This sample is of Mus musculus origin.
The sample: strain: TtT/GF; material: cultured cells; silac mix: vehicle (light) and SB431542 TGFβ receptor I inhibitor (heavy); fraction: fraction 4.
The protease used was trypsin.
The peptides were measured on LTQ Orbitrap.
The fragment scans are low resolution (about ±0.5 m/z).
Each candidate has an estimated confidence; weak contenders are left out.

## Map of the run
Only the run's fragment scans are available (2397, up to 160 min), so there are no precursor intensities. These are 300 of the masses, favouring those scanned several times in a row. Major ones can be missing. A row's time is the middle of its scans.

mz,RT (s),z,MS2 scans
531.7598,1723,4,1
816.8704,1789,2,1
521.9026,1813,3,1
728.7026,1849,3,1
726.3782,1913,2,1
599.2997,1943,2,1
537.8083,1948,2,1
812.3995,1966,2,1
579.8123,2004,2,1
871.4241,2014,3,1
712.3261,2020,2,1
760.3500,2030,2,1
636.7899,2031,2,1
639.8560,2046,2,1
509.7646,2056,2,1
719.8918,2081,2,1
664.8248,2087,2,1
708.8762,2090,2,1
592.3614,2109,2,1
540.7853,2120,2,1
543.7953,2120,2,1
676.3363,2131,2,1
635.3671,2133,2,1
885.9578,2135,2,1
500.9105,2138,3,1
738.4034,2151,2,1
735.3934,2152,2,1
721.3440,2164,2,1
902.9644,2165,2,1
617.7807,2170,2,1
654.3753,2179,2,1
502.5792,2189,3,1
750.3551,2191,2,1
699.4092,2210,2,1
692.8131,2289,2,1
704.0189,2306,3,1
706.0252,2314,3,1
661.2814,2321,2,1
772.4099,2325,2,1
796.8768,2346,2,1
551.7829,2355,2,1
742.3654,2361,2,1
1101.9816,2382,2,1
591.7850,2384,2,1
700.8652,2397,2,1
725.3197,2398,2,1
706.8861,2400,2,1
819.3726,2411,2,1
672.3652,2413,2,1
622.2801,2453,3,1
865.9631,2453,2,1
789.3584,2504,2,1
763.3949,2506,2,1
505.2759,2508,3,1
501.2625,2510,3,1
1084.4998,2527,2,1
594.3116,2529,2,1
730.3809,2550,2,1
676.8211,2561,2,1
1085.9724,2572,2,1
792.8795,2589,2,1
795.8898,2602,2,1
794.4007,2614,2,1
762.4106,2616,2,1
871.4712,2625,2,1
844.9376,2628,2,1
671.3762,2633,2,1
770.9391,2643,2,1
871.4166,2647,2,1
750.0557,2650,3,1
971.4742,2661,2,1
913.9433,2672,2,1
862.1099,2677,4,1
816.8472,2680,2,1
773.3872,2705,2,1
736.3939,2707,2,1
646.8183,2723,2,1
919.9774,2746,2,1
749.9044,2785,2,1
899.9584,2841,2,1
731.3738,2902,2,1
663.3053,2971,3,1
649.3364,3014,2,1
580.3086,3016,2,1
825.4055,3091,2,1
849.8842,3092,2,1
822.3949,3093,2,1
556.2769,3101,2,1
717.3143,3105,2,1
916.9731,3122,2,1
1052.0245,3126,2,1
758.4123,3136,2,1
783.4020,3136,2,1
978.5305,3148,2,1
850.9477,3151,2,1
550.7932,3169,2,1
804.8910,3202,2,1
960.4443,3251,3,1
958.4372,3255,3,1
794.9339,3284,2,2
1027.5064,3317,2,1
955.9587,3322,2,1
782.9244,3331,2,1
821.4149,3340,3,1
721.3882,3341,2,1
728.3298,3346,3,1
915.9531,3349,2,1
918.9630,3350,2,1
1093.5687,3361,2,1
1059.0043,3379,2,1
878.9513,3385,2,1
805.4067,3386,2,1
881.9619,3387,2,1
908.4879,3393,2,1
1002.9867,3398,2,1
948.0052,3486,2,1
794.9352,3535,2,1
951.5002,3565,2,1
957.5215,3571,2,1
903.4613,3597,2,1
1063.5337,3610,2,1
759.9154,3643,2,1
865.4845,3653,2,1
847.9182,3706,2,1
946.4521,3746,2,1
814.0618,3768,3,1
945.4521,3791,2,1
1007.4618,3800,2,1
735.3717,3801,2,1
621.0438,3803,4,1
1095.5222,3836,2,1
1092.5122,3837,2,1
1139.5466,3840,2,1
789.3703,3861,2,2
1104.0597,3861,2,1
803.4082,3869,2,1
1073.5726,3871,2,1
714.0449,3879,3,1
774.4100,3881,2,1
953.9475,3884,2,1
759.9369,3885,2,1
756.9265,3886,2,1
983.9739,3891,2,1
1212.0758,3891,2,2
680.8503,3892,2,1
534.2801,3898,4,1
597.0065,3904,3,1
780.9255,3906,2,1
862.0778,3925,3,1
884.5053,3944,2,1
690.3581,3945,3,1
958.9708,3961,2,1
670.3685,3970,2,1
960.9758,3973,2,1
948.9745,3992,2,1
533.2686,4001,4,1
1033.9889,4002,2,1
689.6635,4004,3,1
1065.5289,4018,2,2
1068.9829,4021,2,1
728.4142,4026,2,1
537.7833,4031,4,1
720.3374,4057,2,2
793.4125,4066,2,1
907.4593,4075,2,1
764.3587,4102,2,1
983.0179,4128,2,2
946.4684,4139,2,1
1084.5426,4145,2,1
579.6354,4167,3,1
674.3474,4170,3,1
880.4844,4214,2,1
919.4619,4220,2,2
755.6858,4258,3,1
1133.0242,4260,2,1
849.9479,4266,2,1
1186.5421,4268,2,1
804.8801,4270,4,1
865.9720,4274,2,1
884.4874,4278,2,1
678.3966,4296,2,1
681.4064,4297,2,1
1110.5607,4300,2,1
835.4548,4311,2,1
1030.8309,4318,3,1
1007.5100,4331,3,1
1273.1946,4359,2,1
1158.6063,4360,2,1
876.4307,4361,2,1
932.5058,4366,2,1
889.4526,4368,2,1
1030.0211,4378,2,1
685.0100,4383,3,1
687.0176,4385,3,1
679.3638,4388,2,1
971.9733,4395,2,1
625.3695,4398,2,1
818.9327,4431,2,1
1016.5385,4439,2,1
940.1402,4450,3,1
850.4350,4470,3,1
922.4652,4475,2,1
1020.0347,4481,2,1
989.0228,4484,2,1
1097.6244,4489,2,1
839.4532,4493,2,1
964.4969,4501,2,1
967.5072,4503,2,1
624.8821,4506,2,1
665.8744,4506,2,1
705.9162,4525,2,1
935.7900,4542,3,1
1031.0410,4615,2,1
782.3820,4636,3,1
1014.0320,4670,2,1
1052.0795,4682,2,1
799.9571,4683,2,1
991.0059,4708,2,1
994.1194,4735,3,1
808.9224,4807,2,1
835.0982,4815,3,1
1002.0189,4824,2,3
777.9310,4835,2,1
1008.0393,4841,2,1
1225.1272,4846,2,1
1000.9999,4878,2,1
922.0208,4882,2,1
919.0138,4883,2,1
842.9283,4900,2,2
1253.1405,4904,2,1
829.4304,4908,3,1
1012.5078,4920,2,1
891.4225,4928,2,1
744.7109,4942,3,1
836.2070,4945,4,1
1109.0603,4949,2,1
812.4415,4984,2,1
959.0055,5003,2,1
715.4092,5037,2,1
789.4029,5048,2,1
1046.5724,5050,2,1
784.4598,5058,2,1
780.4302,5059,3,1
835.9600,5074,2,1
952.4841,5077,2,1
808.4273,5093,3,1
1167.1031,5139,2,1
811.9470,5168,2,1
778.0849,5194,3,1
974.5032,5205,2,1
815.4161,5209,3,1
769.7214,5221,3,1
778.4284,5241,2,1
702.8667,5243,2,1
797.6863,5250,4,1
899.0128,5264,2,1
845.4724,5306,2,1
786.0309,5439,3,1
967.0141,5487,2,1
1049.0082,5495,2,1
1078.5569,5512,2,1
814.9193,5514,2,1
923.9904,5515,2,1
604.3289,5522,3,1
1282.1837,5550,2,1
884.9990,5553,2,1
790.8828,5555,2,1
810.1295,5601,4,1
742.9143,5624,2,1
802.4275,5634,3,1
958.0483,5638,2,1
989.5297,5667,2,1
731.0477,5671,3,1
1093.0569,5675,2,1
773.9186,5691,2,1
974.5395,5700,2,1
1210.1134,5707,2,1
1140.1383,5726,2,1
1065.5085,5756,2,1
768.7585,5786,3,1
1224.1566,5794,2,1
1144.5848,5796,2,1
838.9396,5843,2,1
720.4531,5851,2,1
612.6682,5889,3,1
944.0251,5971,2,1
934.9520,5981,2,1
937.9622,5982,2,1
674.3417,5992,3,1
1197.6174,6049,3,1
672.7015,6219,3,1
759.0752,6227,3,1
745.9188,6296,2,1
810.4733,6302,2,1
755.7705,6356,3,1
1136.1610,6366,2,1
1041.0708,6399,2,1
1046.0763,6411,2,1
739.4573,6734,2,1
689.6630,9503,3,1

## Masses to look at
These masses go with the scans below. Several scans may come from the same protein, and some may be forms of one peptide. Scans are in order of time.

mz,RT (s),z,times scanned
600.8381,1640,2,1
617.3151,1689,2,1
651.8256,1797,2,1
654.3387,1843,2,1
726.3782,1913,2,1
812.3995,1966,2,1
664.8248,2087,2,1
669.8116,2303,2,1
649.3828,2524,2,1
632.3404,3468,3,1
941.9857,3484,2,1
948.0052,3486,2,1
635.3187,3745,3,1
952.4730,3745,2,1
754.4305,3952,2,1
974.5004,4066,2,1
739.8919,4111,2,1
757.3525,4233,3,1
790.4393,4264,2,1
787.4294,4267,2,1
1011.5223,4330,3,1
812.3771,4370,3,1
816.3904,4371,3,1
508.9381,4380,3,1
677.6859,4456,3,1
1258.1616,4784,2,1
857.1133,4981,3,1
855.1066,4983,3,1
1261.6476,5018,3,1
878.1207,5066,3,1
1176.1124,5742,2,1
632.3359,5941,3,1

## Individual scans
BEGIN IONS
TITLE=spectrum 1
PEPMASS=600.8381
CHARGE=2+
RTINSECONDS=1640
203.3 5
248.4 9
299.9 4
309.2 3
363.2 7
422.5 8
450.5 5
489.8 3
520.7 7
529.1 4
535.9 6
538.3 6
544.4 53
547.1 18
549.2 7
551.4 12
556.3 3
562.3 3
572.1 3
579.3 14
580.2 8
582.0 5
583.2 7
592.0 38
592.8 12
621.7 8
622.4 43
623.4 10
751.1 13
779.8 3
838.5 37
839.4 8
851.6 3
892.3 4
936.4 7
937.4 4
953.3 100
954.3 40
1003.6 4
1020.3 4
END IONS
Ion assignments: 309.2: y2 | 422.5: y3 | 551.4: y4 | 622.4: y5 | 751.1: y6 | 838.5: y7 | 953.3: y8 | 544.4: y9(2+) | 248.4: b2 | 363.2: b3 | 579.3: b5 | 892.3: b8 | 936.4: y8-NH3 | 562.3: b5-NH3 | 1003.6: b9-NH3 | 592.0: precursor-H2O(2+) | 592.8: precursor-NH3(2+) | 623.4: y5 13C | 839.4: y7 13C | 937.4: y8-NH3 13C | 954.3: y8 13C
Possible peptides:
  LK[Label:13C(6)]DSEAELQR[Label:13C(6)] | 0.99
From: Septin-7 (Septin7, O55131)

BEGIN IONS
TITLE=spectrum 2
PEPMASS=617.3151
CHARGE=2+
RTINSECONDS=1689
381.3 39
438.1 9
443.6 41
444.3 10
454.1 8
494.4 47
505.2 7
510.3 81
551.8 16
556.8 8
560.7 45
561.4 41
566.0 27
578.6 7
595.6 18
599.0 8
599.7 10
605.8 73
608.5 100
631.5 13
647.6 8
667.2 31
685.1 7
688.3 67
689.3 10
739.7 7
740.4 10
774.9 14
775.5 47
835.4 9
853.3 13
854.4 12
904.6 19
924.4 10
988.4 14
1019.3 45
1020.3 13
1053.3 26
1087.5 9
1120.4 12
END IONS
Ion assignments: 381.3: y3 | 494.4: y4 | 631.5: y5 | 688.3: y6 | 775.5: y7 | 904.6: y8 | 1019.3: y9 | 510.3: y9(2+) | 1120.4: y10 | 560.7: y10(2+) | 740.4: b7 | 853.3: b8 | 924.4: b9 | 1053.3: b10 | 551.8: y10-H2O(2+) | 835.4: b8-H2O | 608.5: precursor-H2O(2+) | 689.3: y6 13C | 1020.3: y9 13C
Possible peptides:
  ITDESGHLAER[Label:13C(6)] | 0.99
From: YLP motif-containing protein 1 (Ylpm1, Q9R0I7)

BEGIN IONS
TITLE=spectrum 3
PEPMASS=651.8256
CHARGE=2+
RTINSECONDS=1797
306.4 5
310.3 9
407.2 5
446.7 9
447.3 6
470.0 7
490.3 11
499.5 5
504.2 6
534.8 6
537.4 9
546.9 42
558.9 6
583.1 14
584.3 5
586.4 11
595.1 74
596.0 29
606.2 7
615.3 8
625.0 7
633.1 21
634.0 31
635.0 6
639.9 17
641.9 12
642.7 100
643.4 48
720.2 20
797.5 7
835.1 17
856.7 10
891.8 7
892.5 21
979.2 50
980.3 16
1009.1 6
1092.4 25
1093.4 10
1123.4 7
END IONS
Ion assignments: 310.3: y2 | 447.3: y3 | 504.2: y4 | 633.1: y5 | 720.2: y6 | 835.1: y7 | 892.5: y8 | 446.7: y8(2+) | 979.2: y9 | 490.3: y9(2+) | 1092.4: y10 | 546.9: y10(2+) | 595.1: y11(2+) | 583.1: b6 | 615.3: y5-H2O | 586.4: y11-H2O(2+) | 642.7: precursor-H2O(2+) | 584.3: b6 13C | 980.3: y9 13C | 1093.4: y10 13C
Possible peptides:
  LPLSGDSEGHER[Label:13C(6)] | 0.99
From: Triple functional domain protein (Trio, Q0KL02)

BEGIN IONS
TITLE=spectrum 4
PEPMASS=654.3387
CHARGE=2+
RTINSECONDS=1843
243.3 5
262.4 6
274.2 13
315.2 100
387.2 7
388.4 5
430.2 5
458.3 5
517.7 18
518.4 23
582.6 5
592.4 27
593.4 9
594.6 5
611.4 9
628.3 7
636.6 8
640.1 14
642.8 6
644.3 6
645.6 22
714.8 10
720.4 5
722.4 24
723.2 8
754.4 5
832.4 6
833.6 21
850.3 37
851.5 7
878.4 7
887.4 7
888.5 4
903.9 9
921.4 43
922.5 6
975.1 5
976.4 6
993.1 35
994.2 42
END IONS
Ion assignments: 315.2: y2 | 722.4: y5 | 850.3: y6 | 921.4: y7 | 517.7: y8(2+) | 274.2: b3 | 387.2: b4 | 458.3: b5 | 878.4: b8 | 993.1: b9 | 832.4: y6-H2O | 976.4: b9-NH3 | 645.6: precursor-H2O(2+) | 723.2: y5 13C | 851.5: y6 13C | 922.5: y7 13C
Possible peptides:
  SGELAQEYDK[Label:13C(6)]R[Label:13C(6)] | 0.99
From: Structural maintenance of chromosomes protein 1A (Smc1a, Q9CU62)

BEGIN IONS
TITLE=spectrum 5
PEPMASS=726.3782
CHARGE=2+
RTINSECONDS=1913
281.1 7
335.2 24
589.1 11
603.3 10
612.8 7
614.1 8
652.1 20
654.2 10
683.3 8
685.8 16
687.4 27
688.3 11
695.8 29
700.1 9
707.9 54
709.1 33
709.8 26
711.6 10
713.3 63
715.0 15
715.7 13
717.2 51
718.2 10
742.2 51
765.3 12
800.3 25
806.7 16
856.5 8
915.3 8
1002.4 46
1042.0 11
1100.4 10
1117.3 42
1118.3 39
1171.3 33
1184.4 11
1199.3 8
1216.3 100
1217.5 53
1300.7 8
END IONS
Ion assignments: 281.1: y2 | 687.4: y5 | 800.3: y6 | 915.3: y7 | 1002.4: y8 | 1117.3: y9 | 1216.3: y10 | 335.2: b3 | 652.1: b6 | 765.3: b7 | 1171.3: b10 | 1100.4: y9-NH3 | 1199.3: y10-NH3 | 717.2: precursor-H2O(2+) | 688.3: y5 13C | 1217.5: y10 13C
Possible peptides:
  TK[Label:13C(6)]VDSDLYNEQK[Label:13C(6)] | 0.99
From: Interferon gamma inducible protein 47 (Ifi47, Q99M59)

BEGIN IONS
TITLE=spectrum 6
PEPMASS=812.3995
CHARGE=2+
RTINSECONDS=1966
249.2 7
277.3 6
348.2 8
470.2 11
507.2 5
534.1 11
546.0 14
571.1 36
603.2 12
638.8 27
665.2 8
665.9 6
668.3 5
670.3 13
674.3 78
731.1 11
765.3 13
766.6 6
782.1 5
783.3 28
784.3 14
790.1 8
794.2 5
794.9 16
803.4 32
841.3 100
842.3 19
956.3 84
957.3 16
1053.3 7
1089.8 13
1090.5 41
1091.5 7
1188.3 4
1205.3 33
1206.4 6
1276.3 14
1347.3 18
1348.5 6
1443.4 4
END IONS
Ion assignments: 470.2: y3 | 571.1: y4 | 670.3: y5 | 841.3: y7 | 956.3: y8 | 1090.5: y9 | 546.0: y9(2+) | 1205.3: y10 | 603.2: y10(2+) | 1276.3: y11 | 638.8: y11(2+) | 1347.3: y12 | 674.3: y12(2+) | 731.1: y13(2+) | 348.2: b3 | 534.1: b5 | 668.3: b6 | 783.3: b7 | 1053.3: b10 | 1443.4: b13 | 1188.3: y10-NH3 | 665.2: y12-H2O(2+) | 765.3: b7-H2O | 249.2: a2 | 803.4: precursor-H2O(2+) | 842.3: y7 13C | 957.3: y8 13C | 1091.5: y9 13C | 1206.4: y10 13C | 1348.5: y12 13C
Possible peptides:
  YLAADK[Label:13C(6)]DGNVTC[Carbamidomethyl]ER[Label:13C(6)] | 0.99
From: Fascin (Fscn1, Q61553)

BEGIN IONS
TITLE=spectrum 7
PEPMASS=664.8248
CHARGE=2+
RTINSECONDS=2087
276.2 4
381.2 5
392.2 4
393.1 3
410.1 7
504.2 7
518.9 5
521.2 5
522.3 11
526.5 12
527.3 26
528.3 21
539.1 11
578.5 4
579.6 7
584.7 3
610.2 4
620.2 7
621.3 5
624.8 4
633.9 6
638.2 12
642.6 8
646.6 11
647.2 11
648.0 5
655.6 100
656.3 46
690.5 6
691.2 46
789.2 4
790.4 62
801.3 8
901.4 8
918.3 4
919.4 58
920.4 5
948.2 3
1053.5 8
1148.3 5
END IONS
Ion assignments: 381.2: y3 | 691.2: y5 | 790.4: y6 | 919.4: y7 | 1053.5: y8 | 527.3: y8(2+) | 584.7: y9(2+) | 410.1: b3 | 539.1: b4 | 638.2: b5 | 801.3: b6 | 948.2: b7 | 1148.3: b9 | 901.4: y7-H2O | 521.2: b4-H2O | 522.3: b4-NH3 | 620.2: b5-H2O | 610.2: a5 | 655.6: precursor-H2O(2+)
Possible peptides:
  C[Carbamidomethyl]DK[Label:13C(6)]EVYFAER[Label:13C(6)] | 0.99
From: Cysteine-rich protein 1 (Crip1, P63254)

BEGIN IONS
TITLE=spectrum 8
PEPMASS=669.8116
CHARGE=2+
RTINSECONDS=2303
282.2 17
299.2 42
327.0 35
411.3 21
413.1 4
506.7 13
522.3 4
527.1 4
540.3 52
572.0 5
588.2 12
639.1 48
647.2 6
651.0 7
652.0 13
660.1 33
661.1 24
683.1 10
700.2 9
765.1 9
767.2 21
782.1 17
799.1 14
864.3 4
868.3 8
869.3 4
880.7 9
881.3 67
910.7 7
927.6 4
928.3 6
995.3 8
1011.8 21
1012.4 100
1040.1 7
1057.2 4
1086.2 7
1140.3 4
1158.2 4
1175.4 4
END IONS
Ion assignments: 282.2: y2 | 411.3: y3 | 540.3: y4 | 639.1: y5 | 767.2: y6 | 881.3: y7 | 1012.4: y8 | 506.7: y8(2+) | 1175.4: y9 | 588.2: y9(2+) | 327.0: b2 | 572.0: b4 | 700.2: b5 | 799.1: b6 | 928.3: b7 | 1057.2: b8 | 522.3: y4-H2O | 864.3: y7-NH3 | 995.3: y8-NH3 | 683.1: b5-NH3 | 782.1: b6-NH3 | 1140.3: b9-H2O | 299.2: a2
Possible peptides:
  YYMNQVEETR[Label:13C(6)] | 0.99
From: Thimet oligopeptidase (Thop1, Q8C1A5)

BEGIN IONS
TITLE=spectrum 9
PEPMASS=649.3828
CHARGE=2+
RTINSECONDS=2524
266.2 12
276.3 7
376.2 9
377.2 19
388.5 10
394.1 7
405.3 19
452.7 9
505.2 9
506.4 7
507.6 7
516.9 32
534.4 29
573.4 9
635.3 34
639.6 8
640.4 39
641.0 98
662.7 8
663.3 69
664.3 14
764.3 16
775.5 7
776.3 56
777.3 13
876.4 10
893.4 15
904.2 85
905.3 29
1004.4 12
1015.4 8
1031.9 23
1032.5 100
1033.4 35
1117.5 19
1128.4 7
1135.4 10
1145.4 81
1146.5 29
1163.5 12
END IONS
Ion assignments: 266.2: y2 | 394.1: y3 | 635.3: y5 | 764.3: y6 | 893.4: y7 | 1135.4: y9 | 276.3: b2 | 405.3: b3 | 534.4: b4 | 663.3: b5 | 776.3: b6 | 904.2: b7 | 452.7: b7(2+) | 1032.5: b8 | 516.9: b8(2+) | 1145.4: b9 | 573.4: b9(2+) | 376.2: y3-H2O | 505.2: y4-NH3 | 1015.4: b8-NH3 | 507.6: b8-H2O(2+) | 1128.4: b9-NH3 | 377.2: a3 | 876.4: y7-NH3 or a7 | 1004.4: y8-H2O or a8 | 1117.5: y9-H2O or a9 | 640.4: precursor-H2O(2+) | 664.3: b5 13C | 777.3: b6 13C | 905.3: b7 13C | 1033.4: b8 13C | 1146.5: b9 13C
Possible peptides:
  R[Label:13C(6)]LEEELQQLK[Label:13C(6)] | 0.99
From: Cytoskeleton-associated protein 4 (Ckap4, Q8BMK4)

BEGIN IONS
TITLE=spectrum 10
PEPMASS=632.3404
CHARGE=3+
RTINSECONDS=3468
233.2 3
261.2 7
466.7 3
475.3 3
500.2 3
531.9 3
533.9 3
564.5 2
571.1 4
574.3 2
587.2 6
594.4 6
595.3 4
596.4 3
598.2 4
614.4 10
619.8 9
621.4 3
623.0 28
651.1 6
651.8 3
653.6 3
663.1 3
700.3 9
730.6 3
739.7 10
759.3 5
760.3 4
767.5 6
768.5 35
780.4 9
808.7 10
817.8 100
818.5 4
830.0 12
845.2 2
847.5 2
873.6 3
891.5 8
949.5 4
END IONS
Ion assignments: 700.3: y5 | 739.7: y12(2+) | 768.5: y13(2+) | 817.8: y14(2+) | 891.5: y15(2+) | 261.2: b2 | 587.2: b6 | 533.9: b10(2+) | 598.2: b11(2+) | 233.2: a2
Possible peptides:
  IFVGGIK[Label:13C(6)]EDTEEYNLR[Label:13C(6)] | 0.99
From: Heterogeneous nuclear ribonucleoprotein A3 (Hnrnpa3, Q8BG05)

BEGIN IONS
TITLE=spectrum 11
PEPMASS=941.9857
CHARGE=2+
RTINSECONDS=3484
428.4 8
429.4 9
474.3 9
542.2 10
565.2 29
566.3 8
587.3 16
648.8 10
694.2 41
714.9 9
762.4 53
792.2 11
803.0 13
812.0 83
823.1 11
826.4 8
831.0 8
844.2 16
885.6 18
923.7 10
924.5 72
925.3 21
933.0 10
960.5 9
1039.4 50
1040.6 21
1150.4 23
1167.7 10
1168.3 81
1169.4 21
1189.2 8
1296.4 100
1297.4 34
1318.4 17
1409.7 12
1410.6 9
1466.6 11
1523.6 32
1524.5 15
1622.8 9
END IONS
Compared with scan 10, the neutral mass is about 12.04 Da lighter. Shared peaks include that scan's b6. Moved by the same mass, divided by the ion's charge: that scan's y13(2+) to 762.4, y14(2+) to 812.0, y15(2+) to 885.6.
Ion assignments: 565.2: y4 | 694.2: y5 | 823.1: y6 | 924.5: y7 | 1039.4: y8 | 1168.3: y9 | 1296.4: y10 | 648.8: y10(2+) | 1409.7: y11 | 1466.6: y12 | 1523.6: y13 | 762.4: y13(2+) | 1622.8: y14 | 812.0: y14(2+) | 885.6: y15(2+) | 474.3: b5 | 587.3: b6 | 844.2: b8 | 1318.4: b12 | 1150.4: y9-H2O | 803.0: y14-H2O(2+) | 826.4: b8-H2O | 933.0: precursor-H2O(2+) | 566.3: y4 13C | 925.3: y7 13C | 1040.6: y8 13C | 1169.4: y9 13C | 1297.4: y10 13C | 1410.6: y11 13C | 1524.5: y13 13C
Possible peptides:
  IFVGGIKEDTEEYNLR | 0.99
From: Heterogeneous nuclear ribonucleoprotein A3 (Hnrnpa3, Q8BG05)

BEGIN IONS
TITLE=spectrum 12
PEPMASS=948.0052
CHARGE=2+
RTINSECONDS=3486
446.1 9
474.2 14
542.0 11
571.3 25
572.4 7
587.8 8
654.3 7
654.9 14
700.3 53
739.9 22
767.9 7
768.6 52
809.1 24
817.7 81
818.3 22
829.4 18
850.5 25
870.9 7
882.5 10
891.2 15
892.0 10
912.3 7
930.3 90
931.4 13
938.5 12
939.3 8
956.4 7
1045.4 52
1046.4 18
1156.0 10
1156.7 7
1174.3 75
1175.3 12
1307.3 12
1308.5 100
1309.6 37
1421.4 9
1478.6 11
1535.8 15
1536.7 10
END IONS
Same neutral mass as scan 10, at another charge and at about the same time. Recurring here: that scan's y5, y12(2+), y13(2+) and y14(2+).
Ion assignments: 571.3: y4 | 700.3: y5 | 829.4: y6 | 930.3: y7 | 1045.4: y8 | 1174.3: y9 | 587.8: y9(2+) | 1308.5: y10 | 654.9: y10(2+) | 1421.4: y11 | 1478.6: y12 | 739.9: y12(2+) | 1535.8: y13 | 768.6: y13(2+) | 817.7: y14(2+) | 474.2: b5 | 850.5: b8 | 912.3: y7-H2O | 882.5: y15-H2O(2+) | 446.1: a5 | 572.4: y4 13C | 931.4: y7 13C | 1046.4: y8 13C | 1175.3: y9 13C | 1309.6: y10 13C | 1536.7: y13 13C
Possible peptides:
  IFVGGIK[Label:13C(6)]EDTEEYNLR[Label:13C(6)] | 0.99
From: Heterogeneous nuclear ribonucleoprotein A3 (Hnrnpa3, Q8BG05)

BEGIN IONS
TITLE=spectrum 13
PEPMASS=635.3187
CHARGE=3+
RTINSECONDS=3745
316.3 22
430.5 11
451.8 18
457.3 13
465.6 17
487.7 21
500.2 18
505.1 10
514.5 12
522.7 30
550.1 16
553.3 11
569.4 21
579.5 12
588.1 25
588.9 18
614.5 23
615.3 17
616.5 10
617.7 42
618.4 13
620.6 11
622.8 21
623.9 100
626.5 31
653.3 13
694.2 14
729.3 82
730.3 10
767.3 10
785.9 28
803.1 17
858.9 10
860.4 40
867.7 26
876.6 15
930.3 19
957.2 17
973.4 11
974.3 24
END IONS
Ion assignments: 316.3: y2 | 500.2: y4 | 729.3: y6 | 860.4: y7 | 430.5: y7(2+) | 974.3: y8 | 487.7: y8(2+) | 569.4: y9(2+) | 626.5: y10(2+) | 653.3: b5 | 767.3: b6 | 930.3: b7 | 465.6: b7(2+) | 522.7: b8(2+) | 588.1: b9(2+) | 876.6: b14(2+) | 785.9: b13-H2O(2+) | 730.3: y6 13C
Possible peptides:
  FK[Label:13C(6)]LEENYNMNDALYK[Label:13C(6)] | 0.99
From: Serpin B6 (Serpinb6, Q60854)

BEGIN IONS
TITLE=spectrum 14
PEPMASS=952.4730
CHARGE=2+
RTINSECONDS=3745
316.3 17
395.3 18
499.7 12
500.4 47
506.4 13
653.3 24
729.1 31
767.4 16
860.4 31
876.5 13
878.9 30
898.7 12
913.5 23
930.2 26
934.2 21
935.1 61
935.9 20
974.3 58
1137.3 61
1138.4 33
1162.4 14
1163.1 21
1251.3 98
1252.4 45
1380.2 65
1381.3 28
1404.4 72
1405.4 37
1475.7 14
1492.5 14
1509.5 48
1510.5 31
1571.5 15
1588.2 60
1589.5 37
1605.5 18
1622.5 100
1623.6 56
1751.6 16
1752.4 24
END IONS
Same neutral mass as scan 13, in a different charge state and at about the same time. The peaks in common include scan 13's b6, b7, b14(2+), y2, y4, y6, y7 and y8.
Ion assignments: 316.3: y2 | 500.4: y4 | 729.1: y6 | 860.4: y7 | 974.3: y8 | 1137.3: y9 | 1251.3: y10 | 1380.2: y11 | 1509.5: y12 | 1622.5: y13 | 878.9: y14(2+) | 395.3: b3 | 653.3: b5 | 767.4: b6 | 930.2: b7 | 1404.4: b11 | 1751.6: b14 | 876.5: b14(2+) | 1492.5: y12-NH3 | 1605.5: y13-NH3 | 1571.5: b13-NH3 | 1138.4: y9 13C | 1252.4: y10 13C | 1381.3: y11 13C | 1405.4: b11 13C | 1510.5: y12 13C | 1623.6: y13 13C
Possible peptides:
  FK[Label:13C(6)]LEENYNMNDALYK[Label:13C(6)] | 0.99
From: Serpin B6 (Serpinb6, Q60854)

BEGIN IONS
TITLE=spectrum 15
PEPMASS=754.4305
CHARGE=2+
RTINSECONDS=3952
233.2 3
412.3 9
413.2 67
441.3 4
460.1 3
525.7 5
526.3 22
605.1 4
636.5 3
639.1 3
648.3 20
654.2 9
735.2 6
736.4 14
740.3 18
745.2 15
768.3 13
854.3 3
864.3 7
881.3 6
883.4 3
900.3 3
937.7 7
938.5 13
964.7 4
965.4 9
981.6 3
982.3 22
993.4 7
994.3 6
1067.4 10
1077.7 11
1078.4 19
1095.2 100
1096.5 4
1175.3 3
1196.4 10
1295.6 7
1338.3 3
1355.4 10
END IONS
Ion assignments: 413.2: y3 | 526.3: y4 | 654.2: y5 | 768.3: y6 | 881.3: y7 | 938.5: y8 | 1067.4: y9 | 1196.4: y10 | 1295.6: y11 | 648.3: y11(2+) | 740.3: b7 | 854.3: b8 | 982.3: b9 | 1095.2: b10 | 1355.4: b12 | 864.3: y7-NH3 | 965.4: b9-NH3 | 1078.4: b10-NH3 | 1175.3: b11-NH3 | 745.2: precursor-H2O(2+)
Possible peptides:
  LVVEEGLNQLPYK[Label:13C(6)] | 0.99
From: Uracil phosphoribosyltransferase homolog (Uprt, B1AVZ0)

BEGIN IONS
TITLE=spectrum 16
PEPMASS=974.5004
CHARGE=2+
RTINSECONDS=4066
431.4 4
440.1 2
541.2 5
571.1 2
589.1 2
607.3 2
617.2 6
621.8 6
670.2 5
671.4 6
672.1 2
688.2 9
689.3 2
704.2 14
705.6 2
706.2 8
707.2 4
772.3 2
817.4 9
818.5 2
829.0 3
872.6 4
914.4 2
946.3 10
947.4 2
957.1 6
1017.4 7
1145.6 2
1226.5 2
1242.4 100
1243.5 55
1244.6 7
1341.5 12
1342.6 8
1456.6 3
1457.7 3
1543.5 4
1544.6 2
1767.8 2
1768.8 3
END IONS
Ion assignments: 431.4: y3 | 617.2: y5 | 704.2: y6 | 817.4: y7 | 946.3: y8 | 1017.4: y9 | 1242.4: y11 | 621.8: y11(2+) | 1341.5: y12 | 671.4: y12(2+) | 1456.6: y13 | 1543.5: y14 | 772.3: y14(2+) | 829.0: y15(2+) | 872.6: y16(2+) | 607.3: b6 | 706.2: b7 | 1767.8: b17 | 589.1: b6-H2O | 688.2: b7-H2O | 914.4: b9-NH3 | 1226.5: b12-H2O | 689.3: b7-H2O 13C | 707.2: b7 13C | 818.5: y7 13C | 947.4: y8 13C | 1243.5: y11 13C | 1342.6: y12 13C | 1457.7: y13 13C | 1544.6: y14 13C
Possible peptides:
  GFSLSDVPQAEISGEHLR[Label:13C(6)] | 0.99
From: Glypican-1 (Gpc1, Q9QZF2)

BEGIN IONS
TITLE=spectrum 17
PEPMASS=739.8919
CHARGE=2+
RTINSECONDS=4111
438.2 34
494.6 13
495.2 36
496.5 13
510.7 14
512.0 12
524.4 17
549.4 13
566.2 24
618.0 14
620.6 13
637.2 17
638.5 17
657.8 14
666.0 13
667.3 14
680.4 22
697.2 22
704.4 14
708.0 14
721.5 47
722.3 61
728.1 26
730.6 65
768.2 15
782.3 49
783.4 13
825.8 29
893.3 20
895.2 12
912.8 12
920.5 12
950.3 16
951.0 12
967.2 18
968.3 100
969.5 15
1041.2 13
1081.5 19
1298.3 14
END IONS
Ion assignments: 438.2: y3 | 495.2: y4 | 566.2: y5 | 667.3: y6 | 782.3: y7 | 968.3: y8 | 1081.5: y9 | 697.2: b6 | 950.3: y8-H2O | 967.2: b9-NH3 | 730.6: precursor-H2O(2+) | 783.4: y7 13C | 969.5: y8 13C
Possible peptides:
  VNLAIWDTAGQER[Label:13C(6)] | 0.99
From: Ras-related protein Rab-21 (Rab21, P35282)

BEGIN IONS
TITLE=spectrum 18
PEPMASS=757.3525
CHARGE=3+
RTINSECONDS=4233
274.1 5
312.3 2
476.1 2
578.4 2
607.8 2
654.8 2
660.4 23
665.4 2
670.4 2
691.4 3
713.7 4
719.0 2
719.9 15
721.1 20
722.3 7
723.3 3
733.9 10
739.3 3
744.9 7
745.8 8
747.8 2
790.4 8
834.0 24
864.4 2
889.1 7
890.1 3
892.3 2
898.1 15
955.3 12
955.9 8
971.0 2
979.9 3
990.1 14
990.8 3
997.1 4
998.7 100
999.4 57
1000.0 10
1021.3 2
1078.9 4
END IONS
Ion assignments: 312.3: y2 | 578.4: y4 | 665.4: y5 | 892.3: y8 | 733.9: y13(2+) | 790.4: y14(2+) | 834.0: y15(2+) | 898.1: y16(2+) | 955.3: y17(2+) | 998.7: y18(2+) | 1078.9: y19(2+) | 719.9: y19(3+) | 274.1: b2 | 476.1: b4 | 691.4: b6 | 979.9: b18(2+) | 990.1: y18-H2O(2+) | 971.0: b18-H2O(2+)
Possible peptides:
  LC[Carbamidomethyl]SDQSLNTMVEAVGSHEMR[Label:13C(6)] | 0.99
From: Perilipin-4 (Plin4, O88492)

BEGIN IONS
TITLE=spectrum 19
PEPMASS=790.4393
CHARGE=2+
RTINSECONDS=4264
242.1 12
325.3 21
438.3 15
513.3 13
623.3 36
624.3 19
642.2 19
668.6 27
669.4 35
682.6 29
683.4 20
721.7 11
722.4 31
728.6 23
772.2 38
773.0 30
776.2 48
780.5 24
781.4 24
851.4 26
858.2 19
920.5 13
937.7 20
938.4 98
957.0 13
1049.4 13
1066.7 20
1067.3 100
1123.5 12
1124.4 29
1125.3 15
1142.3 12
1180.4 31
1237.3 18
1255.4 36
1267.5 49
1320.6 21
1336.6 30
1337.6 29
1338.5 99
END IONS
Ion assignments: 325.3: y3 | 438.3: y4 | 623.3: y6 | 722.4: y7 | 851.4: y8 | 938.4: y9 | 1067.3: y10 | 1180.4: y11 | 1267.5: y12 | 1338.5: y13 | 242.1: b2 | 513.3: b5 | 642.2: b6 | 858.2: b8 | 1142.3: b11 | 1255.4: b12 | 1049.4: y10-H2O | 1320.6: y13-H2O | 1124.4: b11-H2O | 1237.3: b12-H2O
Possible peptides:
  LQASLESEVNALATK[Label:13C(6)] | 0.99
From: Ankycorbin (Rai14, Q9EP71)

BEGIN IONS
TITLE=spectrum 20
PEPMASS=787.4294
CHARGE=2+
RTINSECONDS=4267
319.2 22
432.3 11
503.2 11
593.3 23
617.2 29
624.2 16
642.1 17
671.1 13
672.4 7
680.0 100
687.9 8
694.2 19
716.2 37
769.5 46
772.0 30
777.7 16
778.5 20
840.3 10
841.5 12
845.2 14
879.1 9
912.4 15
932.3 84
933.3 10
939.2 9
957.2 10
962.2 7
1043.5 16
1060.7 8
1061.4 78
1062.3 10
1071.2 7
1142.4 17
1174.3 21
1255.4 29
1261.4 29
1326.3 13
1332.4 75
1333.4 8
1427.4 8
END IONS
Against scan 19, the neutral mass is about 6.02 Da lighter. The peaks in common include scan 19's b6, b11 and b12. Shifted by that mass: scan 19's y3 to 319.2, y4 to 432.3, y6 to 617.2, y7 to 716.2, y8 to 845.2.
Ion assignments: 319.2: y3 | 432.3: y4 | 503.2: y5 | 617.2: y6 | 716.2: y7 | 845.2: y8 | 932.3: y9 | 1061.4: y10 | 1174.3: y11 | 1261.4: y12 | 1332.4: y13 | 642.1: b6 | 957.2: b9 | 1071.2: b10 | 1142.4: b11 | 1255.4: b12 | 624.2: b6-H2O | 840.3: b8-H2O | 939.2: b9-H2O | 778.5: precursor-H2O(2+) | 933.3: y9 13C | 1062.3: y10 13C | 1333.4: y13 13C
Possible peptides:
  LQASLESEVNALATK | 0.99
From: Ankycorbin (Rai14, Q9EP71)

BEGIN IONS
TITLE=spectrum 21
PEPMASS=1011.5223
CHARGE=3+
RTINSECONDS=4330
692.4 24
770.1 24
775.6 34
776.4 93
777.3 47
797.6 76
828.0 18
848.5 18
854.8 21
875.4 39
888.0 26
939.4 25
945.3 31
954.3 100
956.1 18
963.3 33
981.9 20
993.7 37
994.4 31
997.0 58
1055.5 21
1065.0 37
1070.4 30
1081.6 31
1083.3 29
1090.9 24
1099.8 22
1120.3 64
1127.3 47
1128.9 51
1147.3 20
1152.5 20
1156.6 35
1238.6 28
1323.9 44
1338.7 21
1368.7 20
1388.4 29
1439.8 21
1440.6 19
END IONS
Ion assignments: 776.4: y7 | 875.4: y8 | 1368.7: y13 | 797.6: y15(2+) | 848.5: y16(2+) | 954.3: y18(2+) | 1065.0: y20(2+) | 1156.6: y22(2+) | 1238.6: y23(2+) | 1323.9: y25(2+) | 1388.4: y26(2+) | 1338.7: b12 | 1439.8: b13 | 1128.9: b21(2+) | 1070.4: b20-H2O(2+) | 777.3: y7 13C | 1440.6: b13 13C
Possible peptides:
  AWEGNYLASK[Label:13C(6)]PDTPQTSGTFVPVANELK[Label:13C(6)] | 0.90
From: Unconventional myosin-Id (Myo1d, Q5SYD0)

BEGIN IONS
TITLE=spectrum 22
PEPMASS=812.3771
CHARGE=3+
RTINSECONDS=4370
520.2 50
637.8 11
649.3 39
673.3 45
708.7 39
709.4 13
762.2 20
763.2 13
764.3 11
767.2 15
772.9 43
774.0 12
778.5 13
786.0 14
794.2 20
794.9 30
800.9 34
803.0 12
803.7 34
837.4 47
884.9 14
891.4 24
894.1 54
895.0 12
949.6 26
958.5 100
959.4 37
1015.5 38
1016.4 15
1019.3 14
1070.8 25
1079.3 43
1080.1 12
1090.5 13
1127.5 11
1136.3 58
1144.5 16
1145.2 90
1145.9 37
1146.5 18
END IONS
Ion assignments: 520.2: y4 | 649.3: y5 | 762.2: y6 | 891.4: y7 | 1019.3: y8 | 1090.5: y9 | 637.8: b11(2+) | 673.3: b12(2+) | 708.7: b13(2+) | 772.9: b14(2+) | 837.4: b15(2+) | 894.1: b16(2+) | 958.5: b17(2+) | 1015.5: b18(2+) | 1079.3: b19(2+) | 1145.2: b20(2+) | 1127.5: b10-H2O | 884.9: b16-H2O(2+) | 949.6: b17-H2O(2+)
Possible peptides:
  C[Carbamidomethyl]RPSLPSESMEAAQELENQMK | 0.99
From: Transmembrane protein 120A (Tmem120a, Q8C1E7)

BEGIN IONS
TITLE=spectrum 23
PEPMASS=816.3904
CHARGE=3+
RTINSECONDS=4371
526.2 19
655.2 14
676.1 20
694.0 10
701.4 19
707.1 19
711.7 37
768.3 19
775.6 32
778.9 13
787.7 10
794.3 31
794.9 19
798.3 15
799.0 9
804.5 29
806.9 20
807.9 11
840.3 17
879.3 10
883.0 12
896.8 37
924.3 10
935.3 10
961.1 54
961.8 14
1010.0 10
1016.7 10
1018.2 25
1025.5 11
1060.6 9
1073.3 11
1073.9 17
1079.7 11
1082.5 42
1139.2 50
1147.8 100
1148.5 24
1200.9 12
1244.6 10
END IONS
Ion assignments: 526.2: y4 | 655.2: y5 | 768.3: y6 | 1025.5: y8 | 804.5: b7 | 676.1: b12(2+) | 711.7: b13(2+) | 775.6: b14(2+) | 840.3: b15(2+) | 896.8: b16(2+) | 961.1: b17(2+) | 1082.5: b19(2+) | 1147.8: b20(2+) | 879.3: y7-H2O | 1139.2: b20-H2O(2+)
Possible peptides:
  C[Carbamidomethyl]R[Label:13C(6)]PSLPSESMEAAQELENQMK[Label:13C(6)] | 0.99
From: Transmembrane protein 120A (Tmem120a, Q8C1E7)

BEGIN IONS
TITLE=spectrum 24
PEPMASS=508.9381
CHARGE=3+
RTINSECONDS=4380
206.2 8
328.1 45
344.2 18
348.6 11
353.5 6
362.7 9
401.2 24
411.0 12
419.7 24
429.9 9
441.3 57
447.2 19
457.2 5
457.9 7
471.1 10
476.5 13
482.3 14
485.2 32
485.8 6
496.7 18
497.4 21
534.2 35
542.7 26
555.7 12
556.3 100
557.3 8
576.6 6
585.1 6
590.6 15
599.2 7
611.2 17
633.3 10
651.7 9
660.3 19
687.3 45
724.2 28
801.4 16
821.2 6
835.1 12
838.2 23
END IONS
Ion assignments: 328.1: y2 | 441.3: y3 | 556.3: y4 | 687.3: y5 | 344.2: y5(2+) | 801.4: y6 | 401.2: y6(2+) | 457.9: y7(2+) | 660.3: y10(2+) | 206.2: b2 | 482.3: b4 | 611.2: b5 | 362.7: b6(2+) | 838.2: b7 | 419.7: b7(2+) | 485.2: b8(2+) | 542.7: b9(2+) | 599.2: b10(2+) | 353.5: b6-H2O(2+) | 534.2: b9-H2O(2+) or b9-NH3(2+) | 557.3: y4 13C
Possible peptides:
  AK[Label:13C(6)]FEELNMDLFR[Label:13C(6)] | 0.99
From: Endoplasmic reticulum chaperone BiP (Hspa5, P20029)

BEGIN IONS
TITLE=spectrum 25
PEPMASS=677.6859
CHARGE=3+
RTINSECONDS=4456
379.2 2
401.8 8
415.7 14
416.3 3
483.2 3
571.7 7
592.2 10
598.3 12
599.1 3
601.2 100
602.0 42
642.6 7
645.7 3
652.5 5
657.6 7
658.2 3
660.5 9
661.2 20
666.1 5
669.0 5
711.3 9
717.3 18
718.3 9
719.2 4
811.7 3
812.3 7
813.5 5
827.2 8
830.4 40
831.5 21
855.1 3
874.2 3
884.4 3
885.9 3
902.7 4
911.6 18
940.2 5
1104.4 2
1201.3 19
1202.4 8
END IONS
Ion assignments: 483.2: y4 | 598.3: y5 | 711.3: y6 | 874.2: y7 | 1104.4: y9 | 601.2: y10(2+) | 658.2: y11(2+) | 827.2: y14(2+) | 379.2: b3 | 830.4: b7 | 415.7: b7(2+) | 661.2: b11(2+) | 855.1: b14(2+) | 911.6: b15(2+) | 940.2: b16(2+) | 592.2: y10-H2O(2+) | 717.3: b6 or b12(2+) | 599.1: y5 13C | 831.5: b7 13C
Possible peptides:
  QLHPQLLPDDYLDC[Carbamidomethyl]LGK[Label:13C(6)] | 0.99
From: Glypican-1 (Gpc1, Q9QZF2)

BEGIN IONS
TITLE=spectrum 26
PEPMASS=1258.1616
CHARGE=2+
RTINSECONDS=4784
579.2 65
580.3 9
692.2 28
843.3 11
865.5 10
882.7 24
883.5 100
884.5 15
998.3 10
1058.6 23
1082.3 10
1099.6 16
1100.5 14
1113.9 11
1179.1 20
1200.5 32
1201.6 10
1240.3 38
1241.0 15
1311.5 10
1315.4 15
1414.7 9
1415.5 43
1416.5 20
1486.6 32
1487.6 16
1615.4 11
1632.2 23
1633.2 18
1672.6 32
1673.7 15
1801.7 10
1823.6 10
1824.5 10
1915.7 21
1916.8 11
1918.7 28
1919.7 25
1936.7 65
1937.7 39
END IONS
Ion assignments: 579.2: y5 | 692.2: y6 | 883.5: y8 | 998.3: y9 | 1099.6: y10 | 1200.5: y11 | 1415.5: y13 | 1486.6: y14 | 1672.6: y15 | 1801.7: y16 | 1915.7: y17 | 1058.6: y19(2+) | 1179.1: y21(2+) | 843.3: b8 | 1315.4: b12 | 1823.6: b17 | 1936.7: b18 | 865.5: y8-H2O | 1311.5: y12-NH3 | 1615.4: b15-NH3 | 1918.7: b18-H2O | 1082.3: b10-H2O or y10-NH3 | 580.3: y5 13C | 884.5: y8 13C | 1201.6: y11 13C | 1487.6: y14 13C | 1673.7: y15 13C | 1824.5: b17 13C | 1916.8: y17 13C | 1919.7: b18-H2O 13C | 1937.7: b18 13C
Possible peptides:
  SALQSINEWASQTTDGK[Label:13C(6)]LPEVTK[Label:13C(6)] | 0.99
From: Serpin H1 (Serpinh1, P19324)

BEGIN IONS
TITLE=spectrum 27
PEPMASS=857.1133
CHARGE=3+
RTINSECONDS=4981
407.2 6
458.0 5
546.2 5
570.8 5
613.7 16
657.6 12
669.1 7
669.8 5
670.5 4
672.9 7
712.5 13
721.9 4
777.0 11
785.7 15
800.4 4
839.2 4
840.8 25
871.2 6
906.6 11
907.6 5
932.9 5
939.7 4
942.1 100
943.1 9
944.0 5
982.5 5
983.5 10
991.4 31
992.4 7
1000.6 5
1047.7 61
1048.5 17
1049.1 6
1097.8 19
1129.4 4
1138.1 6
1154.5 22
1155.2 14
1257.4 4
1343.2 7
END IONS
Ion assignments: 546.2: y4 | 613.7: y11(2+) | 657.6: y12(2+) | 785.7: y14(2+) | 906.6: y16(2+) | 942.1: y17(2+) | 991.4: y18(2+) | 1047.7: y19(2+) | 1097.8: y20(2+) | 1154.5: y21(2+) | 1000.6: b9 | 840.8: y15-H2O(2+) | 670.5: b6-NH3 | 983.5: b9-NH3
Possible peptides:
  TC[Carbamidomethyl]NVLVALEQQSPDIAQGVHLDR[Label:13C(6)] | 0.99
From: S-adenosylmethionine synthase isoform type-2 (Mat2a, Q3THS6)

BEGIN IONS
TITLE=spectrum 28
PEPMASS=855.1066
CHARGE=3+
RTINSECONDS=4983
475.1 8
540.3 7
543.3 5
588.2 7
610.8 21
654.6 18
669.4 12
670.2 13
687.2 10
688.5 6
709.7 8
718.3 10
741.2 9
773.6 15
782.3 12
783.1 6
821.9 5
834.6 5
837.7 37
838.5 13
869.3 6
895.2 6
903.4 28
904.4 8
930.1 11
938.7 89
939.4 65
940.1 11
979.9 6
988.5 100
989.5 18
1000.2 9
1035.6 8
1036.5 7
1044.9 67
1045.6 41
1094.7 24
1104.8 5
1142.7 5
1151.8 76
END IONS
Relative to scan 27, this peptide measures about 6.02 Da lighter. Shared peaks include scan 27's b9. Moved by the same mass, divided by the ion's charge: that scan's y4 to 540.3, y11(2+) to 610.8, y12(2+) to 654.6, y14(2+) to 782.3, y16(2+) to 903.4.
Ion assignments: 540.3: y4 | 895.2: y8 | 610.8: y11(2+) | 654.6: y12(2+) | 718.3: y13(2+) | 782.3: y14(2+) | 903.4: y16(2+) | 938.7: y17(2+) | 988.5: y18(2+) | 1044.9: y19(2+) | 1094.7: y20(2+) | 1151.8: y21(2+) | 475.1: b4 | 588.2: b5 | 687.2: b6 | 1000.2: b9 | 930.1: y17-H2O(2+) | 1142.7: y21-H2O(2+) | 670.2: b6-NH3 | 741.2: b7-NH3
Possible peptides:
  TC[Carbamidomethyl]NVLVALEQQSPDIAQGVHLDR | 0.99
From: S-adenosylmethionine synthase isoform type-2 (Mat2a, Q3THS6)

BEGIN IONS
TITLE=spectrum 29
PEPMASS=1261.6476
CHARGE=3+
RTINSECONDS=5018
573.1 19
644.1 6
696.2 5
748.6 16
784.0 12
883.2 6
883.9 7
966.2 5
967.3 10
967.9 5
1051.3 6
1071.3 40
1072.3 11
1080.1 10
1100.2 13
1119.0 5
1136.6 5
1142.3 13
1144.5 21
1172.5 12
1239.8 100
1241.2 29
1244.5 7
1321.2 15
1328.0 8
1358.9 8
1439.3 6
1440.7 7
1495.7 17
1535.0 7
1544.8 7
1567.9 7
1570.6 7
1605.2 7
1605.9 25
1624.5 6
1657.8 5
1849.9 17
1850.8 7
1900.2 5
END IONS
Ion assignments: nothing assigned
Possible peptides: no confident match

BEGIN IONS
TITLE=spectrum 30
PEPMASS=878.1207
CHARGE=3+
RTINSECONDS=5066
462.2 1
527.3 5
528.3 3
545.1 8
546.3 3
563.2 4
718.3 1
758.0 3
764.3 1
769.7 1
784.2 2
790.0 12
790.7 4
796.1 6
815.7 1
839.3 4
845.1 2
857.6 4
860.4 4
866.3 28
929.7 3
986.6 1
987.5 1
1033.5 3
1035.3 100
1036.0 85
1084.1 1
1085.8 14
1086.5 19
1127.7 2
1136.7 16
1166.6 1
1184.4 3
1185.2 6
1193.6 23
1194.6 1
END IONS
Ion assignments: 929.7: y16(2+) | 1035.3: y18(2+) | 1086.5: y19(2+) | 1136.7: y20(2+) | 1193.6: y21(2+) | 796.1: y21(3+) | 563.2: b5 | 545.1: b5-H2O
Possible peptides:
  VFNTTPDDLDLHVIYDVSHNIAK[Label:13C(6)] | 0.90
From: RNA-splicing ligase RtcB homolog (Rtcb, Q99LF4)

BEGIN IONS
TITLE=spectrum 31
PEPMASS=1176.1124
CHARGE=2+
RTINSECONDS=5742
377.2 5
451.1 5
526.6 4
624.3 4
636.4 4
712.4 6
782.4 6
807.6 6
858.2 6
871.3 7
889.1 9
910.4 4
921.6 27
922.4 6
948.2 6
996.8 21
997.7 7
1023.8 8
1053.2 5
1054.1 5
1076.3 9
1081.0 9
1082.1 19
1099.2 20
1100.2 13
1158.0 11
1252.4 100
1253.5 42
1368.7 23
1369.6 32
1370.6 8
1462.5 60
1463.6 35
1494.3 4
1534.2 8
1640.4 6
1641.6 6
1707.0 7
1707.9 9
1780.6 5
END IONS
Ion assignments: 451.1: y4 | 858.2: y7 | 1252.4: y11 | 1462.5: y13 | 1780.6: y16 | 1076.3: y19(2+) | 889.1: b8 | 1099.2: b10 | 1640.4: b15 | 871.3: b8-H2O | 1082.1: b10-NH3 | 1100.2: b10 13C | 1253.5: y11 13C | 1463.6: y13 13C | 1641.6: b15 13C
Possible peptides:
  SLIEQC[Carbamidomethyl]SAPLPPSIFMELANK[Label:13C(6)] | 0.90
From: Farnesyl pyrophosphate synthase (Fdps, Q920E5)

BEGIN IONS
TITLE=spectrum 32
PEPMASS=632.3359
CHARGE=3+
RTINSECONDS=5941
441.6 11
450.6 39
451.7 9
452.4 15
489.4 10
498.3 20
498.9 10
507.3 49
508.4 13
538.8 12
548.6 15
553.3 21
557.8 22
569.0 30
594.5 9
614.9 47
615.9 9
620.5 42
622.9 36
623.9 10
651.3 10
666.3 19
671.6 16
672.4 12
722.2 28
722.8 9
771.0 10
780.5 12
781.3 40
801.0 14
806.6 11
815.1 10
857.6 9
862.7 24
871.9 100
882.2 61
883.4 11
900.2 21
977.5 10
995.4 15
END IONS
Ion assignments: 553.3: y5 | 666.3: y6 | 781.3: y7 | 882.2: y8 | 995.4: y9 | 900.2: b8 | 450.6: b8(2+) | 507.3: b9(2+) | 557.8: b10(2+) | 614.9: b11(2+) | 671.6: b12(2+) | 722.2: b13(2+) | 871.9: b16(2+) | 771.0: b14-H2O(2+) | 441.6: y8(2+) or b8-H2O(2+) | 498.3: y9(2+) or b9-H2O(2+) | 883.4: y8 13C
Possible peptides:
  TAHSFEQVLTDITDAIK[Label:13C(6)] | 0.99
From: Serine/threonine-protein kinase DCLK1 (Dclk1, Q9JLM8)

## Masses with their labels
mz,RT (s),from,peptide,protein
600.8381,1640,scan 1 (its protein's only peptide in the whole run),LK[Label:13C(6)]DSEAELQR[Label:13C(6)],Septin7 (rests on one peptide)
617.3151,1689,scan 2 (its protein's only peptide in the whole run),ITDESGHLAER[Label:13C(6)],Ylpm1 (rests on one peptide)
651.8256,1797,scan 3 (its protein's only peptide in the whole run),LPLSGDSEGHER[Label:13C(6)],Trio (rests on one peptide)
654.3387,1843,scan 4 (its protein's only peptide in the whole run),SGELAQEYDK[Label:13C(6)]R[Label:13C(6)],Smc1a (rests on one peptide)
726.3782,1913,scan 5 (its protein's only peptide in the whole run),TK[Label:13C(6)]VDSDLYNEQK[Label:13C(6)],Ifi47 (rests on one peptide)
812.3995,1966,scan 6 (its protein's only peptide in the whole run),YLAADK[Label:13C(6)]DGNVTC[Carbamidomethyl]ER[Label:13C(6)],Fscn1 (rests on one peptide)
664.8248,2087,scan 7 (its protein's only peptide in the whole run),C[Carbamidomethyl]DK[Label:13C(6)]EVYFAER[Label:13C(6)],Crip1 (rests on one peptide)
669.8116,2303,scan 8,YYMNQVEETR[Label:13C(6)],Thop1
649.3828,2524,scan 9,R[Label:13C(6)]LEEELQQLK[Label:13C(6)],Ckap4
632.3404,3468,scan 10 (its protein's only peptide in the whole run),IFVGGIK[Label:13C(6)]EDTEEYNLR[Label:13C(6)],Hnrnpa3 (rests on one peptide)
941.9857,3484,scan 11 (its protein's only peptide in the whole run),IFVGGIKEDTEEYNLR,Hnrnpa3 (rests on one peptide)
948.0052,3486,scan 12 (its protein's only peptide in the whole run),IFVGGIK[Label:13C(6)]EDTEEYNLR[Label:13C(6)],Hnrnpa3 (rests on one peptide)
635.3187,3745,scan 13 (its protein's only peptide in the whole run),FK[Label:13C(6)]LEENYNMNDALYK[Label:13C(6)],Serpinb6 (rests on one peptide)
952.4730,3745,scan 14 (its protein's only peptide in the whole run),FK[Label:13C(6)]LEENYNMNDALYK[Label:13C(6)],Serpinb6 (rests on one peptide)
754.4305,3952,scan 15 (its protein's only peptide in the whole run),LVVEEGLNQLPYK[Label:13C(6)],Uprt (rests on one peptide)
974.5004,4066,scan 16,GFSLSDVPQAEISGEHLR[Label:13C(6)],Gpc1
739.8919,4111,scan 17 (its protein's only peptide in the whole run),VNLAIWDTAGQER[Label:13C(6)],Rab21 (rests on one peptide)
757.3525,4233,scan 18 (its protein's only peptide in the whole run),LC[Carbamidomethyl]SDQSLNTMVEAVGSHEMR[Label:13C(6)],Plin4 (rests on one peptide)
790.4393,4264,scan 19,LQASLESEVNALATK[Label:13C(6)],Rai14
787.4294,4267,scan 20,LQASLESEVNALATK,Rai14
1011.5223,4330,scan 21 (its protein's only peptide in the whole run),AWEGNYLASK[Label:13C(6)]PDTPQTSGTFVPVANELK[Label:13C(6)],Myo1d (rests on one peptide)
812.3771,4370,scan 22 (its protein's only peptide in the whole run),C[Carbamidomethyl]RPSLPSESMEAAQELENQMK,Tmem120a (rests on one peptide)
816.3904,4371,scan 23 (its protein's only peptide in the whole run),C[Carbamidomethyl]R[Label:13C(6)]PSLPSESMEAAQELENQMK[Label:13C(6)],Tmem120a (rests on one peptide)
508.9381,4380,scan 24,AK[Label:13C(6)]FEELNMDLFR[Label:13C(6)],Hspa5
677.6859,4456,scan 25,QLHPQLLPDDYLDC[Carbamidomethyl]LGK[Label:13C(6)],Gpc1
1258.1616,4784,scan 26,SALQSINEWASQTTDGK[Label:13C(6)]LPEVTK[Label:13C(6)],Serpinh1
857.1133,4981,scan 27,TC[Carbamidomethyl]NVLVALEQQSPDIAQGVHLDR[Label:13C(6)],Mat2a
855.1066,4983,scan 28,TC[Carbamidomethyl]NVLVALEQQSPDIAQGVHLDR,Mat2a
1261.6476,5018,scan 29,no label,-
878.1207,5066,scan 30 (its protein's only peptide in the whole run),VFNTTPDDLDLHVIYDVSHNIAK[Label:13C(6)],Rtcb (rests on one peptide)
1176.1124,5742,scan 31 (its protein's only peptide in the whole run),SLIEQC[Carbamidomethyl]SAPLPPSIFMELANK[Label:13C(6)],Fdps (rests on one peptide)
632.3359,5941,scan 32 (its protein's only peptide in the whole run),TAHSFEQVLTDITDAIK[Label:13C(6)],Dclk1 (rests on one peptide)

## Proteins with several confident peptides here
- Scans 16 and 25: 2 peptides of Glypican-1 (Gpc1, Q9QZF2). These scans cover residues 43-60 and 177-193 of its 557 residues.